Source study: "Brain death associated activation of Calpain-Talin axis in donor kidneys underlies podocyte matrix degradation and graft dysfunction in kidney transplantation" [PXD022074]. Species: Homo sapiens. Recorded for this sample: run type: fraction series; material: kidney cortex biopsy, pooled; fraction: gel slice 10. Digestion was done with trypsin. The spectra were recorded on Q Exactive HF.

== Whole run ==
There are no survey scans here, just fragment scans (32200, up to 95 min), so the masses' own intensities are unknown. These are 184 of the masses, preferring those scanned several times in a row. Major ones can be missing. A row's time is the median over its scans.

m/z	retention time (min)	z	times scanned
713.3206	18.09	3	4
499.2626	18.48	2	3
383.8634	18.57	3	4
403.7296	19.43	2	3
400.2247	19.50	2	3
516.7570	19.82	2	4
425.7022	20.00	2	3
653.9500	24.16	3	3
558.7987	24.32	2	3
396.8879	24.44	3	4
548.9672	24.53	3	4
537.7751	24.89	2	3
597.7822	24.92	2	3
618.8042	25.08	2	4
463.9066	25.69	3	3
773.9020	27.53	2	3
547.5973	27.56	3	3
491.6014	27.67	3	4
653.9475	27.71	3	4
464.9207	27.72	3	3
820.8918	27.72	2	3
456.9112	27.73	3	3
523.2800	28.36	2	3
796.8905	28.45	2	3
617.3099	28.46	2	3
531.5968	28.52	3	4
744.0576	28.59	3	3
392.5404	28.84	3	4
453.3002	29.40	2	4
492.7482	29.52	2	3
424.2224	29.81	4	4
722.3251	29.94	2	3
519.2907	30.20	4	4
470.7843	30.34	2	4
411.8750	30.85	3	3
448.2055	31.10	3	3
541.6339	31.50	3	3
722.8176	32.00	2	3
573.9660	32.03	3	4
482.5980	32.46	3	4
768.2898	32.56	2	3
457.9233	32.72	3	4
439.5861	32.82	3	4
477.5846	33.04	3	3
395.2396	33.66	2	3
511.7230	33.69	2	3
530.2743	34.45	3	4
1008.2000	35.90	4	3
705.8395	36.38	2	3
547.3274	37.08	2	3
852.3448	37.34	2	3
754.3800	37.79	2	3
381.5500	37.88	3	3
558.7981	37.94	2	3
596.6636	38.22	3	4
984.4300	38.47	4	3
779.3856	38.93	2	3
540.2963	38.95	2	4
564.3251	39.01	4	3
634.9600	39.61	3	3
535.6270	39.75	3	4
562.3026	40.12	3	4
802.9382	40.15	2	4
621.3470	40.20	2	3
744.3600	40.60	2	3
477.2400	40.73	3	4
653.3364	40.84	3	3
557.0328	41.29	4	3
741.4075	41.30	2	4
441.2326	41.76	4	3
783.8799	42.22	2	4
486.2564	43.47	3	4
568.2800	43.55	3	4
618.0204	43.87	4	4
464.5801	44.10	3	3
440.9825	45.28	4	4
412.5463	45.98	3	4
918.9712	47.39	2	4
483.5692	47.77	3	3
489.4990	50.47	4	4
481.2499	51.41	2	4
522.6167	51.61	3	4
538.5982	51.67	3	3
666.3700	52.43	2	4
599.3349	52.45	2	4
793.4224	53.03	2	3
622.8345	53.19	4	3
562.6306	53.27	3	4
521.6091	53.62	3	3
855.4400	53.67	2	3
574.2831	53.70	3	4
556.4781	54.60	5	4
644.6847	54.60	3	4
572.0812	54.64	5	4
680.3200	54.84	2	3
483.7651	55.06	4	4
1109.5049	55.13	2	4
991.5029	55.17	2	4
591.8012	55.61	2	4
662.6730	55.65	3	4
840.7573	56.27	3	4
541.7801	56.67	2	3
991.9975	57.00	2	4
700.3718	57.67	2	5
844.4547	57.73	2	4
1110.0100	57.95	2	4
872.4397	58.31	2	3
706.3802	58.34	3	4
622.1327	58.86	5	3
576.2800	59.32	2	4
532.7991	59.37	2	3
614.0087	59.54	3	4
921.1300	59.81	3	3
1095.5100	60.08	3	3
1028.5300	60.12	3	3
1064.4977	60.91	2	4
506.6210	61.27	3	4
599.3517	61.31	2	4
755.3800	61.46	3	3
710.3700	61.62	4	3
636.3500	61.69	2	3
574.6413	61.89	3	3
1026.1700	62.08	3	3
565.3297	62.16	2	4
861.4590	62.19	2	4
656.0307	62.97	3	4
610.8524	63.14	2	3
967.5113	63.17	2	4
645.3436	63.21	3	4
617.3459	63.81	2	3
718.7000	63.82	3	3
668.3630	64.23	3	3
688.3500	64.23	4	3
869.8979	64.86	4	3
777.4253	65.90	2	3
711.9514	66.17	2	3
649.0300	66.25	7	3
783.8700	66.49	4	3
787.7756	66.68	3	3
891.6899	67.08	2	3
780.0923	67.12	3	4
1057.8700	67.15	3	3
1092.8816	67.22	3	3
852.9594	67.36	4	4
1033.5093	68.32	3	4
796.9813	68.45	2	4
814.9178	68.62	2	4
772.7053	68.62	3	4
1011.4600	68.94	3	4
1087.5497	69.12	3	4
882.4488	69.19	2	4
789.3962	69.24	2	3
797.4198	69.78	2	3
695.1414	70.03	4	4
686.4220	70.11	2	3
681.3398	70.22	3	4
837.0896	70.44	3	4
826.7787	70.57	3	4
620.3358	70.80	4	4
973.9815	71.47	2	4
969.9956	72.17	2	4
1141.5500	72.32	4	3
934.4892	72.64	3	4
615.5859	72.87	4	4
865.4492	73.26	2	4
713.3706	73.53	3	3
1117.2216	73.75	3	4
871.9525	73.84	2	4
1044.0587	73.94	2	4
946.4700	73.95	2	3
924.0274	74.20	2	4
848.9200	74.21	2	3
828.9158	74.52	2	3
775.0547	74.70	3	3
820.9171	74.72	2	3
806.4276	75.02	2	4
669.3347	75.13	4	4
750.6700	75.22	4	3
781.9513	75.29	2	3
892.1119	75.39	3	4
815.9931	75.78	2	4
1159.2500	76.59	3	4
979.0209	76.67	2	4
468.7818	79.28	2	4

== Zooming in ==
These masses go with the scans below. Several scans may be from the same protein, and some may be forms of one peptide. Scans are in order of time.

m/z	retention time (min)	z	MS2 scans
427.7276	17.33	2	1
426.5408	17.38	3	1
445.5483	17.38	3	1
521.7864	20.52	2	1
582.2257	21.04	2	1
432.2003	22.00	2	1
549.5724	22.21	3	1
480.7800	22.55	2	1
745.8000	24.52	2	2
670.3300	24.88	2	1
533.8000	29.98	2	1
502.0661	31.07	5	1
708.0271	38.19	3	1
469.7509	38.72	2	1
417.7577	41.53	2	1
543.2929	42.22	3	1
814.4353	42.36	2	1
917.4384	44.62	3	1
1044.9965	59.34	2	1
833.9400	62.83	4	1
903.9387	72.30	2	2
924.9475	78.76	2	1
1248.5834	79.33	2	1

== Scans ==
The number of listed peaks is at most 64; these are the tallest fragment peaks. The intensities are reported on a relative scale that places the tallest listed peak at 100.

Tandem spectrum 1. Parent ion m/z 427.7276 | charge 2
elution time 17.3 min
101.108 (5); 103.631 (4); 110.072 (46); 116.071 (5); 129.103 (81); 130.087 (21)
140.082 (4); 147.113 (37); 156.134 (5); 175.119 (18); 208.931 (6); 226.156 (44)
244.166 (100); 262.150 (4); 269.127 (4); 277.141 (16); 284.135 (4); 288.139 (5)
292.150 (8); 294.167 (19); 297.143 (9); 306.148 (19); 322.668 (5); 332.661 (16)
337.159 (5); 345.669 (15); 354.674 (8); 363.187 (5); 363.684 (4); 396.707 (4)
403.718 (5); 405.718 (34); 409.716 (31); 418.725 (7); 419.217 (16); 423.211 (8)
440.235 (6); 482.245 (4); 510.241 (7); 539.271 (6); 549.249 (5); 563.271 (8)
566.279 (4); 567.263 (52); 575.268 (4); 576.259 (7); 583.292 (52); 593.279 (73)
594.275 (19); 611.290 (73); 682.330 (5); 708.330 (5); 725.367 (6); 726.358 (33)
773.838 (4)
Assignment: HRESTPK (prob. 90%)
Source protein: Tubulin--tyrosine ligase-like protein 12 (TTLL12, Q14166)
Labelled peaks: 147.113 [y1], 244.166 [y2], 294.167 [b2], 423.211 [b3], 510.241 [b4], 611.290 [b5], 306.148 [b5++], 354.674 [b6++], 129.103 [y1-H2O], 130.087 [y1-NH3], 226.156 [y2-H2O], 277.141 [b2-NH3], 593.279 [b5-H2O], 297.143 [b5-H2O++], 345.669 [b6-H2O++], 482.245 [a4], 583.292 [a5], 418.725 [precursor-H2O++], 419.217 [precursor-NH3++], 101.108 [imm K], 110.072 [imm H]

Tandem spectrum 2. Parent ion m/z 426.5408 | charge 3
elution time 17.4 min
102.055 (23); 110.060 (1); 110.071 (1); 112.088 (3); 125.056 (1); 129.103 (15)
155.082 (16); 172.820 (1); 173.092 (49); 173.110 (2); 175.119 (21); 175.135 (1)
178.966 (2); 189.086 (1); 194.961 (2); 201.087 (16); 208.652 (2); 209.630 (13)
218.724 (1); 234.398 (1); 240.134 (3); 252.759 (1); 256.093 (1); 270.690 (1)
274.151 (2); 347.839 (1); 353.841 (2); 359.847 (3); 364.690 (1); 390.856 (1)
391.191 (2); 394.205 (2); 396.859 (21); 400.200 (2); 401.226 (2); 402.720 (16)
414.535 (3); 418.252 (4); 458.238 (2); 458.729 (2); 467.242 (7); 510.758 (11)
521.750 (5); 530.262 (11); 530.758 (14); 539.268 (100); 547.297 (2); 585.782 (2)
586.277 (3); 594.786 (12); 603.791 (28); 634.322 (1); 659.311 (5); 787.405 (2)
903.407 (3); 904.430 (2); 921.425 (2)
Assignment: AEGSEKEESRR (prob. 99%)
Source protein: Leucine-rich repeat-containing protein 47 (LRRC47, Q8N1G4)
Labelled peaks: 175.119 [y1], 418.252 [y3], 209.630 [y3++], 547.297 [y4], 274.151 [y4++], 402.720 [y6++], 467.242 [y7++], 510.758 [y8++], 539.268 [y9++], 359.847 [y9+++], 603.791 [y10++], 201.087 [b2], 401.226 [y3-NH3], 659.311 [y5-NH3], 787.405 [y6-NH3], 394.205 [y6-NH3++], 458.238 [y7-H2O++], 458.729 [y7-NH3++], 530.758 [y9-NH3++], 594.786 [y10-H2O++], 173.092 [a2], 102.055 [imm E], 112.088 [imm R-NH3]

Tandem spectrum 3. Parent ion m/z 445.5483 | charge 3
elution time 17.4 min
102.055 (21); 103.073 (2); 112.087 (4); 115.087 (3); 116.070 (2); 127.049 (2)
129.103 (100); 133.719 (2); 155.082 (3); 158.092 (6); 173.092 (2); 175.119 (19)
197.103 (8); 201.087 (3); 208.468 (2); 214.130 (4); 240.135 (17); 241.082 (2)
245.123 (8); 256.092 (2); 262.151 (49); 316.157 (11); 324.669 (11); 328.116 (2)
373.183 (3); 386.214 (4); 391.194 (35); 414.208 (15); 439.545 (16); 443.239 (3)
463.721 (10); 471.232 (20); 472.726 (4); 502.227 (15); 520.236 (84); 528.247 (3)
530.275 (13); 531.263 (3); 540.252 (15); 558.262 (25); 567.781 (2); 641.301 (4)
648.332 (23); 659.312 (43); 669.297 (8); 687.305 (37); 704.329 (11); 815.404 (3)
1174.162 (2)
Assignment: GRAEGSEKEESR (prob. 99%)
Source protein: Leucine-rich repeat-containing protein 47 (LRRC47, Q8N1G4)
Labelled peaks: 175.119 [y1], 262.151 [y2], 391.194 [y3], 520.236 [y4], 648.332 [y5], 324.669 [y5++], 214.130 [b2], 414.208 [b4], 471.232 [b5], 558.262 [b6], 687.305 [b7], 815.404 [b8], 472.726 [b9++], 158.092 [y1-NH3], 245.123 [y2-NH3], 373.183 [y3-H2O], 502.227 [y4-H2O], 316.157 [y5-NH3++], 197.103 [b2-NH3], 540.252 [b6-H2O], 669.297 [b7-H2O], 463.721 [b9-H2O++], 528.247 [b10-H2O++], 386.214 [a4], 443.239 [a5], 659.312 [a7], 439.545 [precursor-H2O+++], 173.092 [int AE-CO], 201.087 [int AE], 102.055 [imm E], 112.087 [imm R-NH3]

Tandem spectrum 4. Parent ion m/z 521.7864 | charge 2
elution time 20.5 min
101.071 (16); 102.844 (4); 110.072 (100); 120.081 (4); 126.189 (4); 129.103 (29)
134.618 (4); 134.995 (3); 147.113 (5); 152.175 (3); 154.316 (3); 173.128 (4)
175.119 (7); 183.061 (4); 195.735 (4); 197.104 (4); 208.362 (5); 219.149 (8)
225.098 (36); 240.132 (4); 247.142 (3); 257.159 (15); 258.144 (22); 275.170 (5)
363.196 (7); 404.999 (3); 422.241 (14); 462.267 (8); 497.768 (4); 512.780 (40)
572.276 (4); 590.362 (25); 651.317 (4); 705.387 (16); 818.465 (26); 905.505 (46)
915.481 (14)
Assignment: HSIDKVTSR (prob. 99%)
Source protein: Mitochondrial Rho GTPase 1 (RHOT1, Q8IXI2)
Labelled peaks: 175.119 [y1], 363.196 [y3], 462.267 [y4], 590.362 [y5], 705.387 [y6], 818.465 [y7], 905.505 [y8], 225.098 [b2], 197.104 [a2], 512.780 [precursor-H2O++], 110.072 [imm H]

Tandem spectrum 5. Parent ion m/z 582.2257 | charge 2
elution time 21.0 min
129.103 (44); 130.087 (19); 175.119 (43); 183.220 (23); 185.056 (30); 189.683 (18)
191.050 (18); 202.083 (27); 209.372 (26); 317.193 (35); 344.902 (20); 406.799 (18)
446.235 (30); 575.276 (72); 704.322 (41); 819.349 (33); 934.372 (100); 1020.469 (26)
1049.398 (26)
Assignment: NDDDEEEAAR (prob. 99%)
Source protein: Caldesmon (CALD1, Q05682)
Labelled peaks: 175.119 [y1], 317.193 [y3], 446.235 [y4], 575.276 [y5], 704.322 [y6], 819.349 [y7], 934.372 [y8], 1049.398 [y9], 202.083 [a2]

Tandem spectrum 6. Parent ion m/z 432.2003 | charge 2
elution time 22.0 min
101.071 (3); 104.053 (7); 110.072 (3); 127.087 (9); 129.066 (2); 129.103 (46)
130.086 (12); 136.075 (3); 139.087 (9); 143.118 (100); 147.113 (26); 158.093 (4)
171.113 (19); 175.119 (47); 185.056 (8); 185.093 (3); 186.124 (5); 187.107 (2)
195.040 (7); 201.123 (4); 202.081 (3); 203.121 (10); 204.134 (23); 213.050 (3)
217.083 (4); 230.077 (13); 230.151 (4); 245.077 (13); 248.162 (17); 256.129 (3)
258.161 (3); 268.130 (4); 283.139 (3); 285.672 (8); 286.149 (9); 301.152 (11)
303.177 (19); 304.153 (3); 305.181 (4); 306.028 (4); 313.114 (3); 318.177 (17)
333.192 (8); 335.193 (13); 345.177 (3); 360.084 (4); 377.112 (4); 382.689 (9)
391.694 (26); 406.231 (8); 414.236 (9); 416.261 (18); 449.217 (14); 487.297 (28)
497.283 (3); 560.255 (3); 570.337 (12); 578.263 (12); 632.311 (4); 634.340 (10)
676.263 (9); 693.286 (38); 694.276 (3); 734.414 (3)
Assignment: AVDEMNGK (prob. 99%)
Source protein: Polyadenylate-binding protein 1 (PABPC1, P11940) (or a close relative)
Labelled peaks: 147.113 [y1], 204.134 [y2], 318.177 [y3], 449.217 [y4], 578.263 [y5], 693.286 [y6], 171.113 [b2], 129.103 [y1-H2O], 130.086 [y1-NH3], 186.124 [y2-H2O], 187.107 [y2-NH3], 301.152 [y3-NH3], 560.255 [y5-H2O], 676.263 [y6-NH3], 268.130 [b3-H2O], 143.118 [a2], 217.083 [int DE-CO], 245.077 [int DE], 104.053 [imm M]

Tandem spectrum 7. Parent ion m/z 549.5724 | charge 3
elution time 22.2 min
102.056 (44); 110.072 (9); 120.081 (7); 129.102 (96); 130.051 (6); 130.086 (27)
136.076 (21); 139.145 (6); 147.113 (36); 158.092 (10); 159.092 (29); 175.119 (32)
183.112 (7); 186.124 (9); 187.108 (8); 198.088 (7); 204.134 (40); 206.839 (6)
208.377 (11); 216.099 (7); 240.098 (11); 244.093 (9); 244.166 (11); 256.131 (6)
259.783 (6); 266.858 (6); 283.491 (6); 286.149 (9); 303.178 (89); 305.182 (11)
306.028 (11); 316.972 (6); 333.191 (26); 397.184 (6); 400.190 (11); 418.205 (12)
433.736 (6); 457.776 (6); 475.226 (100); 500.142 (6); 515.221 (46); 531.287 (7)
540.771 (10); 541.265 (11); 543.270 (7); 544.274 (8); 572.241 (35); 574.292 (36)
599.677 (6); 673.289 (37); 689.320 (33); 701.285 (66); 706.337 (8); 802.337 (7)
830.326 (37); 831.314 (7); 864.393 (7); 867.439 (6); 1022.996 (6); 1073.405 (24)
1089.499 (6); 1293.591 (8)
Assignment: REGGDGEEQDVGDAGR (prob. 99%)
Source protein: Leucine-rich repeat-containing protein 47 (LRRC47, Q8N1G4)
Labelled peaks: 175.119 [y1], 303.178 [y3], 418.205 [y4], 475.226 [y5], 574.292 [y6], 689.320 [y7], 286.149 [b2], 400.190 [b4], 515.221 [b5], 572.241 [b6], 701.285 [b7], 830.326 [b8], 1073.405 [b10], 158.092 [y1-NH3], 673.289 [a7], 216.099 [int QD-CO], 244.093 [int QD], 102.056 [imm E]

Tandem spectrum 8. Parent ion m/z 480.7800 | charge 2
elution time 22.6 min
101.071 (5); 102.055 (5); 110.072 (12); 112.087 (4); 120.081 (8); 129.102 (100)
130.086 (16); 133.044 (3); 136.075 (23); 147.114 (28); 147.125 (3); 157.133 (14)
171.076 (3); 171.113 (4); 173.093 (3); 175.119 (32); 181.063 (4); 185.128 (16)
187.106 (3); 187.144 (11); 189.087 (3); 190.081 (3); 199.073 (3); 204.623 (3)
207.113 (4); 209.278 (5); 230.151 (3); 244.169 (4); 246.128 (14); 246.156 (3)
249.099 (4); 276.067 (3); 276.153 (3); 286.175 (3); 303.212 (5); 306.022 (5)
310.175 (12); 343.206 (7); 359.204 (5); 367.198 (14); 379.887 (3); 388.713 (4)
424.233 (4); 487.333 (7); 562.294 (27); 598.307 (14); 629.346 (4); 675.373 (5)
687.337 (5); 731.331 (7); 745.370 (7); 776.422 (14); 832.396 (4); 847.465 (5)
Assignment: IATIGSDRK (prob. 90%)
Source protein: Peptidylprolyl isomerase domain and WD repeat-containing protein 1 (PPWD1, Q96BP3)
Labelled peaks: 147.114 [y1], 303.212 [y2], 562.294 [y5], 675.373 [y6], 776.422 [y7], 388.713 [y7++], 847.465 [y8], 424.233 [y8++], 185.128 [b2], 286.175 [b3], 129.102 [y1-H2O], 130.086 [y1-NH3], 157.133 [a2], 112.087 [imm R-NH3]

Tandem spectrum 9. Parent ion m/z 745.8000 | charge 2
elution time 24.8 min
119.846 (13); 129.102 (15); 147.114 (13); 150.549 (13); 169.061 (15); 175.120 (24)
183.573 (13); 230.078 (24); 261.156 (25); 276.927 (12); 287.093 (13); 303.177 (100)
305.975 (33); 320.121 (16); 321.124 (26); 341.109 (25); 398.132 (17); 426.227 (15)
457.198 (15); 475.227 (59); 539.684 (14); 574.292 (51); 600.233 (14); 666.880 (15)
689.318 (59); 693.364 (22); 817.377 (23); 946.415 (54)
Compared with scan 7, the neutral mass is about 156.11 Da lighter. Shared peaks include that scan's y1, y3, y5, y6 and y7.
Assignment: EGGDGEEQDVGDAGR (prob. 99%)
Source protein: Leucine-rich repeat-containing protein 47 (LRRC47, Q8N1G4)
Labelled peaks: 175.120 [y1], 303.177 [y3], 475.227 [y5], 574.292 [y6], 689.318 [y7], 817.377 [y8], 946.415 [y9], 169.061 [b2-H2O], 341.109 [b4-H2O], 398.132 [b5-H2O], 230.078 [int GGD]

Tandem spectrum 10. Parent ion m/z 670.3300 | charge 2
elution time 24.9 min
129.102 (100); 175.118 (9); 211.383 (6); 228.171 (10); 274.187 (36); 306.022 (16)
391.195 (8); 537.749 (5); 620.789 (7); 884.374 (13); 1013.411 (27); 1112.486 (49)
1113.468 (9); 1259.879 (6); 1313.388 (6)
Assignment: VKVETYNDESR (prob. 99%)
Source protein: Replication protein A 70 kDa DNA-binding subunit (RPA1, P27694)
Labelled peaks: 175.118 [y1], 391.195 [y3], 884.374 [y7], 1013.411 [y8], 1112.486 [y9], 620.789 [y10++], 228.171 [b2]

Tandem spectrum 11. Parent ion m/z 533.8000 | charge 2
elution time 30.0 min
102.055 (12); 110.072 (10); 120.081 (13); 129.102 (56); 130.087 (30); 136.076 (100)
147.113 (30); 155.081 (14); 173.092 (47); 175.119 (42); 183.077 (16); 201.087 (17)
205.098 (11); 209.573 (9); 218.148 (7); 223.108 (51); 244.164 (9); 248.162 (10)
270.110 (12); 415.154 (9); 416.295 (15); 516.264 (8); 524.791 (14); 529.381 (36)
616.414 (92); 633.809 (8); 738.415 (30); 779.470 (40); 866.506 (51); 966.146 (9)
Assignment: EASYSLIRK (prob. 99%)
Source protein: Heterochromatin protein 1-binding protein 3 (HP1BP3, Q5SSJ5)
Labelled peaks: 147.113 [y1], 416.295 [y3], 529.381 [y4], 616.414 [y5], 779.470 [y6], 866.506 [y7], 201.087 [b2], 129.102 [y1-H2O], 130.087 [y1-NH3], 183.077 [b2-H2O], 270.110 [b3-H2O], 102.055 [a1], 173.092 [a2], 524.791 [precursor-H2O++], 136.076 [imm Y]

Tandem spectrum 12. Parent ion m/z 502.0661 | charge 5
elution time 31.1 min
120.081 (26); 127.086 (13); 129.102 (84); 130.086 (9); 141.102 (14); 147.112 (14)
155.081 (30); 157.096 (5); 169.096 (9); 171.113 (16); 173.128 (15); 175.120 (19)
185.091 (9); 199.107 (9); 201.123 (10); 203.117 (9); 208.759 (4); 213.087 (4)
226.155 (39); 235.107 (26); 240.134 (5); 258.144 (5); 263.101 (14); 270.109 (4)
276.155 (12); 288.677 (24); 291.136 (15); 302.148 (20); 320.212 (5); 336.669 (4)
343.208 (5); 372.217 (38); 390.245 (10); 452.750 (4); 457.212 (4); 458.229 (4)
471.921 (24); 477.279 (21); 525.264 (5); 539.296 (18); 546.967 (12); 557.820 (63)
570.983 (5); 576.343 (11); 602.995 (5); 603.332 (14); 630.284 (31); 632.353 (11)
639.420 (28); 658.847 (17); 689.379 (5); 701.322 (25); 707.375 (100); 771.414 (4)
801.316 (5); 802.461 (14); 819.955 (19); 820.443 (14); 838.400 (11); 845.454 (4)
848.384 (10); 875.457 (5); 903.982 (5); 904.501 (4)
Assignment: TPDGNKSPAPKPSDLRPGDVSSKR (prob. 99%)
Source protein: Caldesmon (CALD1, Q05682)
Labelled peaks: 175.120 [y1], 390.245 [y3], 477.279 [y4], 576.343 [y5], 288.677 [y5++], 845.454 [y8], 557.820 [y10++], 372.217 [y10+++], 658.847 [y12++], 707.375 [y13++], 471.921 [y13+++], 771.414 [y14++], 819.955 [y15++], 546.967 [y15+++], 903.982 [y17++], 602.995 [y17+++], 199.107 [b2], 171.113 [a2], 270.109 [int PDG], 525.264 [int PKPSD]

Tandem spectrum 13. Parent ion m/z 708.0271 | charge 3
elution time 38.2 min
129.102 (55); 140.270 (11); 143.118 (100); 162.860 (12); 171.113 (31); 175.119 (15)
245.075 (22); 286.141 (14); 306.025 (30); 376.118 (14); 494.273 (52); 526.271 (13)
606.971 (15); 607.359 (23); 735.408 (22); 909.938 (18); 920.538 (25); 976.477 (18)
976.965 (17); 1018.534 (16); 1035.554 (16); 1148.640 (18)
Assignment: AVDEMNGKELN[Deamidated]GKQIYVGR (prob. 98%)
Source protein: Polyadenylate-binding protein 1 (PABPC1, P11940) (or a close relative)
Labelled peaks: 175.119 [y1], 494.273 [y4], 607.359 [y5], 735.408 [y6], 920.538 [y8], 1035.554 [y9], 1148.640 [y10], 976.477 [y17++], 171.113 [b2], 286.141 [b3], 1018.534 [y9-NH3], 143.118 [a2], 245.075 [int DE], 376.118 [int DEM]

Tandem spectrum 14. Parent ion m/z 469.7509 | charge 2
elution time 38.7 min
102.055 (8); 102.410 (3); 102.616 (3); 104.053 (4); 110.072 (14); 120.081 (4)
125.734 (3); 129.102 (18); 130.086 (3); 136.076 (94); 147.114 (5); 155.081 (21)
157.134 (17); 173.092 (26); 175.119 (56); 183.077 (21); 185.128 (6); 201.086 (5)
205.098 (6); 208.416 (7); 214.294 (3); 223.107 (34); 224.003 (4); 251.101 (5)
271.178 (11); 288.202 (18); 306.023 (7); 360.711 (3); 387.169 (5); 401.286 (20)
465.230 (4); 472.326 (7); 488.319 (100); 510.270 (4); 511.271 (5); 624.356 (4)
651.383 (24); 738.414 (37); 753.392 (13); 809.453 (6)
Compared with scan 11, this peptide measures about 128.10 Da lighter. The peaks in common include that scan's b2. Moved by the same mass: that scan's y3 to 288.202 (y2 here), y4 to 401.286 (y3 here), y5 to 488.319 (y4 here), y6 to 651.383 (y5 here), y7 to 738.414 (y6 here).
Assignment: EASYSLIR (prob. 99%)
Source protein: Heterochromatin protein 1-binding protein 3 (HP1BP3, Q5SSJ5)
Labelled peaks: 175.119 [y1], 288.202 [y2], 401.286 [y3], 488.319 [y4], 651.383 [y5], 738.414 [y6], 809.453 [y7], 201.086 [b2], 271.178 [y2-NH3], 183.077 [b2-H2O], 102.055 [a1], 173.092 [a2], 223.107 [int SY-CO], 251.101 [int SY], 136.076 [imm Y]

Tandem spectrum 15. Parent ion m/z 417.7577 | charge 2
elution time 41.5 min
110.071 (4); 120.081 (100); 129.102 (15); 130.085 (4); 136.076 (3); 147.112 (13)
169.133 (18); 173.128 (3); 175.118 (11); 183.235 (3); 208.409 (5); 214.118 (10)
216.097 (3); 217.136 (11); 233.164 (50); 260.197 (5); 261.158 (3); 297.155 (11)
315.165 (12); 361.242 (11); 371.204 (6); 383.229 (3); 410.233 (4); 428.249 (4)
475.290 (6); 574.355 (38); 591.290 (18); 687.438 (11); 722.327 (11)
Assignment: FIVNTLK (prob. 95%)
Source protein: Replication protein A 70 kDa DNA-binding subunit (RPA1, P27694) (or a close relative)
Labelled peaks: 147.112 [y1], 260.197 [y2], 361.242 [y3], 475.290 [y4], 574.355 [y5], 687.438 [y6], 261.158 [b2], 129.102 [y1-H2O], 130.085 [y1-NH3], 233.164 [a2], 214.118 [int VN], 216.097 [int NT], 297.155 [int VNT-H2O], 315.165 [int VNT], 428.249 [int IVNT], 120.081 [imm F]

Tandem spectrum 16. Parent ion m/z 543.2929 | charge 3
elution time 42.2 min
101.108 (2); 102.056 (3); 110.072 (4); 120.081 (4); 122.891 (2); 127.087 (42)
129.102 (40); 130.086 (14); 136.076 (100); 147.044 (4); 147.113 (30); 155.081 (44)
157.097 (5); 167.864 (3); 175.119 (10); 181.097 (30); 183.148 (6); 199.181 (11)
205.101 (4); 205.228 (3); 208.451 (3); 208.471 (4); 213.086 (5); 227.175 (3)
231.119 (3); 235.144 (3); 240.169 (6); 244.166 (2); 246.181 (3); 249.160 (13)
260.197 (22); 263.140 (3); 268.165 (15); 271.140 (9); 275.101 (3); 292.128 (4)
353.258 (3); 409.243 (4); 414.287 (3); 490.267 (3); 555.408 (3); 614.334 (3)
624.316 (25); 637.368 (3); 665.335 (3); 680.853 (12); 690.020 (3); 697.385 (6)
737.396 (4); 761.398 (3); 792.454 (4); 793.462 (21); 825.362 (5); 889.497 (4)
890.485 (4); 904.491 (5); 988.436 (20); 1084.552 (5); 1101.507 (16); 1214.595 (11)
Assignment: GPLLYC[Carbamidomethyl]ARPPQDLK (prob. 99%)
Source protein: Leucine-rich repeat-containing protein 47 (LRRC47, Q8N1G4)
Labelled peaks: 147.113 [y1], 260.197 [y2], 697.385 [y6], 1084.552 [y9], 624.316 [y10++], 680.853 [y11++], 737.396 [y12++], 155.081 [b2], 268.165 [b3], 129.102 [y1-H2O], 130.086 [y1-NH3], 127.087 [a2], 240.169 [a3], 199.181 [int LL-CO], 227.175 [int LL], 101.108 [imm K], 136.076 [imm Y]

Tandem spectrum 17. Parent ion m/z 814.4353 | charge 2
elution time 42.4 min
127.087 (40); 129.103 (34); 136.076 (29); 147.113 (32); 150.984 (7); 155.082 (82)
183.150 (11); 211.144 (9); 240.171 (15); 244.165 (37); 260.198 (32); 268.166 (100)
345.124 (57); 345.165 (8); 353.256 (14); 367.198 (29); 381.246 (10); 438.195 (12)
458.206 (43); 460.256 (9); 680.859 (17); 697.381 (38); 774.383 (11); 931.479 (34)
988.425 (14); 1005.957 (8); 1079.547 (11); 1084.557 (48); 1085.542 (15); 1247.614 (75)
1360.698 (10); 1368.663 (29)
The same neutral mass as scan 16, at another charge and at about the same time. The peaks in common include scan 16's b2, b3, y1, y2, y6, y9 and y11++.
Assignment: GPLLYC[Carbamidomethyl]ARPPQDLK (prob. 99%)
Source protein: Leucine-rich repeat-containing protein 47 (LRRC47, Q8N1G4)
Labelled peaks: 147.113 [y1], 260.198 [y2], 697.381 [y6], 1084.557 [y9], 1247.614 [y10], 1360.698 [y11], 680.859 [y11++], 155.082 [b2], 268.166 [b3], 381.246 [b4], 931.479 [b8], 1368.663 [b12], 129.103 [y1-H2O], 127.087 [a2], 240.171 [a3], 353.256 [a4], 183.150 [int PL-CO], 211.144 [int PL], 438.195 [int PPQD], 136.076 [imm Y]

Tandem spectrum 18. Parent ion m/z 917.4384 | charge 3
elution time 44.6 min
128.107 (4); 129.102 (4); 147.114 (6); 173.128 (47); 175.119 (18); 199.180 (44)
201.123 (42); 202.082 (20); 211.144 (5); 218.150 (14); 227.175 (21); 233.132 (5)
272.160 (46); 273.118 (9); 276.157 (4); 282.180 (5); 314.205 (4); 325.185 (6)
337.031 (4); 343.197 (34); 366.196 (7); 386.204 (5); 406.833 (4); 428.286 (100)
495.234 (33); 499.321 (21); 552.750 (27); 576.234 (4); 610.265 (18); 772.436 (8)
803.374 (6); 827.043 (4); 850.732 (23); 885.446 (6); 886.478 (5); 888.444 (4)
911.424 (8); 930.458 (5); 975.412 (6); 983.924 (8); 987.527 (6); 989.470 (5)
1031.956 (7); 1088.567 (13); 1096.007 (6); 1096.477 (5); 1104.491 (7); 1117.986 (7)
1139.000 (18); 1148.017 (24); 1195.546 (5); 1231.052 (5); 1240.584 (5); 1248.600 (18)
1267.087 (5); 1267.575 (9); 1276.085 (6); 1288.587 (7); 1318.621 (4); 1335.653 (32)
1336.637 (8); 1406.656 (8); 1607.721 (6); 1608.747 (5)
Assignment: SLAALSQIAYQRNDDDEEEAARER (prob. 90%)
Source protein: a variant or close relative of Caldesmon (CALD1, Q05682)
Labelled peaks: 175.119 [y1], 366.196 [y6++], 989.470 [y8], 495.234 [y8++], 1104.491 [y9], 552.750 [y9++], 610.265 [y10++], 983.924 [y16++], 1148.017 [y19++], 850.732 [y22+++], 201.123 [b2], 272.160 [b3], 343.197 [b4], 1288.587 [b23++], 975.412 [y16-NH3++], 1031.956 [y17-NH3++], 1139.000 [y19-H2O++], 1195.546 [y20-H2O++], 1231.052 [y21-H2O++], 1267.087 [y22-NH3++], 325.185 [b4-H2O], 173.128 [a2], 911.424 [precursor-H2O+++]
Probably co-isolated: IISNASC[Carbamidomethyl]TTNC[Carbamidomethyl]LAPLAK, charge 2, m/z 917.46; its peaks: 147.114 [y1], 218.150 [y2], 227.175 [b2], 314.205 [b3], 428.286 [y4], 499.321 [y5], 772.436 [y7], 886.478 [y8], 987.527 [y9], 1248.600 [y11]

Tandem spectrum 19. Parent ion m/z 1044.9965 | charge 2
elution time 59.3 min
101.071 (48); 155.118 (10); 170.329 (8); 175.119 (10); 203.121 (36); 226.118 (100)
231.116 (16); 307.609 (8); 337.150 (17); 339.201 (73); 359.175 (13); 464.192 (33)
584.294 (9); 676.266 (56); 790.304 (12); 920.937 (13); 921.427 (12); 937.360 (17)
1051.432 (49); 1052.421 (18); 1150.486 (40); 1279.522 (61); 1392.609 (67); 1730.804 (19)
Assignment: VMQPQILEVNFNPDC[Carbamidomethyl]ER (prob. 99%)
Source protein: Tubulin--tyrosine ligase-like protein 12 (TTLL12, Q14166)
Labelled peaks: 175.119 [y1], 464.192 [y3], 676.266 [y5], 790.304 [y6], 1051.432 [y8], 1150.486 [y9], 1279.522 [y10], 1392.609 [y11], 1730.804 [y14], 231.116 [b2], 359.175 [b3], 584.294 [b5], 920.937 [y15-H2O++], 921.427 [y15-NH3++], 203.121 [a2], 226.118 [int QP], 339.201 [int PQI], 101.071 [imm Q]

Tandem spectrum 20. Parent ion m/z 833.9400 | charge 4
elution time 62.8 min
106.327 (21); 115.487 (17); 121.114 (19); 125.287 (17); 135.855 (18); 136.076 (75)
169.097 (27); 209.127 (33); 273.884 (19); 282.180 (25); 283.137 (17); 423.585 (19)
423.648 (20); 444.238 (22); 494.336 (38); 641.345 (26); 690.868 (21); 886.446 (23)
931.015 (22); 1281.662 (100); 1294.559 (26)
Assignment: INERYELC[Carbamidomethyl]DTYPALLVVPANIPDEELKR via the M+2 peak (prob. 60%)
Source protein: Phosphatidylinositol-3,5-bisphosphate 3-phosphatase MTMR2 (MTMR2, Q13614), if the peptide is right
Labelled peaks: 886.446 [y7], 1281.662 [y11], 641.345 [y11++], 690.868 [y12++], 1294.559 [b10], 282.180 [int PAL], 283.137 [int PAN], 136.076 [imm Y]

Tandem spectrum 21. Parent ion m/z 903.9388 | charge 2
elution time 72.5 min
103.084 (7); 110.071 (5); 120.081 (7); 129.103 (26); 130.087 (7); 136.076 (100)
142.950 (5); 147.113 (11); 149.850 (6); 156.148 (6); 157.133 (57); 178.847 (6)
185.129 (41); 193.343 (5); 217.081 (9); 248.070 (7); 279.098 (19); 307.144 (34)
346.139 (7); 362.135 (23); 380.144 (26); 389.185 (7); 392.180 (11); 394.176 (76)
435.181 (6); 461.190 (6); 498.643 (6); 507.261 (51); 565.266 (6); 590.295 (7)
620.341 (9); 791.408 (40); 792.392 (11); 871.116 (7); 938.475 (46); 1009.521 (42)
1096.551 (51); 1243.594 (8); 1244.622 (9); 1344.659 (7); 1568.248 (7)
Assignment: ALYDTFSAFGNILSC[Carbamidomethyl]K (prob. 99%)
Source protein: Polyadenylate-binding protein 1 (PABPC1, P11940) (or a close relative)
Labelled peaks: 147.113 [y1], 307.144 [y2], 394.176 [y3], 507.261 [y4], 620.341 [y5], 791.408 [y7], 938.475 [y8], 1009.521 [y9], 1096.551 [y10], 1344.659 [y12], 185.129 [b2], 129.103 [y1-H2O], 130.087 [y1-NH3], 157.133 [a2], 217.081 [int DT], 248.070 [int SC[Carbamidomethyl]], 279.098 [int YD], 362.135 [int YDT-H2O], 380.144 [int YDT], 392.180 [int LYD], 120.081 [imm F], 136.076 [imm Y]

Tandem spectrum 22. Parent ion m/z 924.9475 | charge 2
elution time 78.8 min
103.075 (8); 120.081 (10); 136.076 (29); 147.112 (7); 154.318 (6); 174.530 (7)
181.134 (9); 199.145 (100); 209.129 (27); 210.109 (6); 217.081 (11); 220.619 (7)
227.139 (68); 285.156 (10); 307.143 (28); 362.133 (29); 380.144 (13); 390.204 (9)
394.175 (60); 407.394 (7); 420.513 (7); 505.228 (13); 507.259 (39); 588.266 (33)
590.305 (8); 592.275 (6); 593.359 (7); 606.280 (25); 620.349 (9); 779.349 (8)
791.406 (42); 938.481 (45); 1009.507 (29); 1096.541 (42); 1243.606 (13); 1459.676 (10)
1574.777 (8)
Compared with scan 21, this peptide measures about 42.02 Da heavier. The peaks in common include that scan's y2, y3, y4, y5, y7, y8, y9 and y10. Shifted by that mass: scan 21's b2 to 227.139.
Assignment: [Acetyl]-ALYDTFSAFGNILSC[Carbamidomethyl]K (prob. 85%)
Source protein: Polyadenylate-binding protein 1 (PABPC1, P11940) (or a close relative)
Labelled peaks: 147.112 [y1], 307.143 [y2], 394.175 [y3], 507.259 [y4], 620.349 [y5], 791.406 [y7], 938.481 [y8], 1009.507 [y9], 1096.541 [y10], 1243.606 [y11], 1459.676 [y13], 227.139 [b2], 390.204 [b3], 505.228 [b4], 606.280 [b5], 209.129 [b2-H2O], 588.266 [b5-H2O], 199.145 [a2], 217.081 [int DT], 285.156 [int GNI], 362.133 [int YDT-H2O], 380.144 [int YDT], 120.081 [imm F], 136.076 [imm Y]

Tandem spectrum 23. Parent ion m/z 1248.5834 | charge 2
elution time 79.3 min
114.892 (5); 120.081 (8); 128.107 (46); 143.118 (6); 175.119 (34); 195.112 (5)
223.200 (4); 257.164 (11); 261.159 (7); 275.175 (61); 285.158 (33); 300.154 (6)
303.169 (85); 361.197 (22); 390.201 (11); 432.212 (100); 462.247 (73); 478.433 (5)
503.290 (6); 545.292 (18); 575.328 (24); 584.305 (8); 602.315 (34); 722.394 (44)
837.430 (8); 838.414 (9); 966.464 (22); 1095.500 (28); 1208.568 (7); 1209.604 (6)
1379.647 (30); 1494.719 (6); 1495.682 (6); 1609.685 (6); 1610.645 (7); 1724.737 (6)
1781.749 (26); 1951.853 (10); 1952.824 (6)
Assignment: [Acetyl]-IFELGLGDDDGNLEEDFITWR (prob. 85%)
Source protein: NADPH--cytochrome P450 reductase (POR, P16435)
Labelled peaks: 175.119 [y1], 361.197 [y2], 462.247 [y3], 575.328 [y4], 722.394 [y5], 837.430 [y6], 966.464 [y7], 1095.500 [y8], 1379.647 [y11], 1609.685 [y13], 1724.737 [y14], 1781.749 [y15], 1951.853 [y17], 303.169 [b2], 432.212 [b3], 545.292 [b4], 602.315 [b5], 285.158 [b2-H2O], 584.305 [b5-H2O], 128.107 [a1], 275.175 [a2], 261.159 [int FI], 300.154 [int ELG], 390.201 [int FEL], 120.081 [imm F]

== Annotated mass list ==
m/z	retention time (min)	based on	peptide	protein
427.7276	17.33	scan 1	HRESTPK	TTLL12
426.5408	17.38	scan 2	AEGSEKEESRR	LRRC47
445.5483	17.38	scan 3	GRAEGSEKEESR	LRRC47
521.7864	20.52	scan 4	HSIDKVTSR	RHOT1
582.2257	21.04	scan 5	NDDDEEEAAR	CALD1
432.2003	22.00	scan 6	AVDEMNGK	PABPC1 (or a close relative)
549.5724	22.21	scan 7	REGGDGEEQDVGDAGR	LRRC47
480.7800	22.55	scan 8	IATIGSDRK	PPWD1
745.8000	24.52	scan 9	EGGDGEEQDVGDAGR	LRRC47
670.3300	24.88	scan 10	VKVETYNDESR	RPA1
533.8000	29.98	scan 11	EASYSLIRK	HP1BP3
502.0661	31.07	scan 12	TPDGNKSPAPKPSDLRPGDVSSKR	CALD1
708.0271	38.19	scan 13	AVDEMNGKELN[Deamidated]GKQIYVGR	PABPC1 (or a close relative)
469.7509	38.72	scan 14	EASYSLIR	HP1BP3
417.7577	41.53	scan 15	FIVNTLK	RPA1 (or a close relative)
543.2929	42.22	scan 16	GPLLYC[Carbamidomethyl]ARPPQDLK	LRRC47
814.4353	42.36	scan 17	GPLLYC[Carbamidomethyl]ARPPQDLK	LRRC47
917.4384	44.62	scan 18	SLAALSQIAYQRNDDDEEEAARER	a variant or close relative of CALD1
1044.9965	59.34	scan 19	VMQPQILEVNFNPDC[Carbamidomethyl]ER	TTLL12
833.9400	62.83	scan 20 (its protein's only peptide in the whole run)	INERYELC[Carbamidomethyl]DTYPALLVVPANIPDEELKR via the M+2 peak (uncertain)	MTMR2, if the peptide is right (rests on one peptide)
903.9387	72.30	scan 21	ALYDTFSAFGNILSC[Carbamidomethyl]K	PABPC1 (or a close relative)
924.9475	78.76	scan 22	[Acetyl]-ALYDTFSAFGNILSC[Carbamidomethyl]K	PABPC1 (or a close relative)
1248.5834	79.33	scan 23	[Acetyl]-IFELGLGDDDGNLEEDFITWR	POR

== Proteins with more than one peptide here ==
- Scans 1 and 19: 2 peptides of Tubulin--tyrosine ligase-like protein 12 (TTLL12, Q14166). These scans cover residues 441-447 and 598-614 of its 644 residues.
- Scans 2, 3, 7, 9, 16 and 17: 5 peptides of Leucine-rich repeat-containing protein 47 (LRRC47, Q8N1G4). These scans cover residues 270-282, 291-306 and 385-398 of its 583 residues.
- Scans 5, 12 and 18: 3 peptides of Caldesmon (CALD1, Q05682) or of its close relatives.
- Scans 6, 13, 21 and 22: 3 peptides of Polyadenylate-binding protein 1 (PABPC1, P11940). These scans cover residues 114-129 and 247-265 of its 636 residues. Each could also come from a close relative.
- Scans 10 and 15: 2 peptides of Replication protein A 70 kDa DNA-binding subunit (RPA1, P27694). These scans cover residues 82-88 and 576-586 of its 616 residues. 1 of the peptides could also come from a close relative.
- Scans 11 and 14: 2 peptides of Heterochromatin protein 1-binding protein 3 (HP1BP3, Q5SSJ5). These scans cover residues 275-283 of its 553 residues.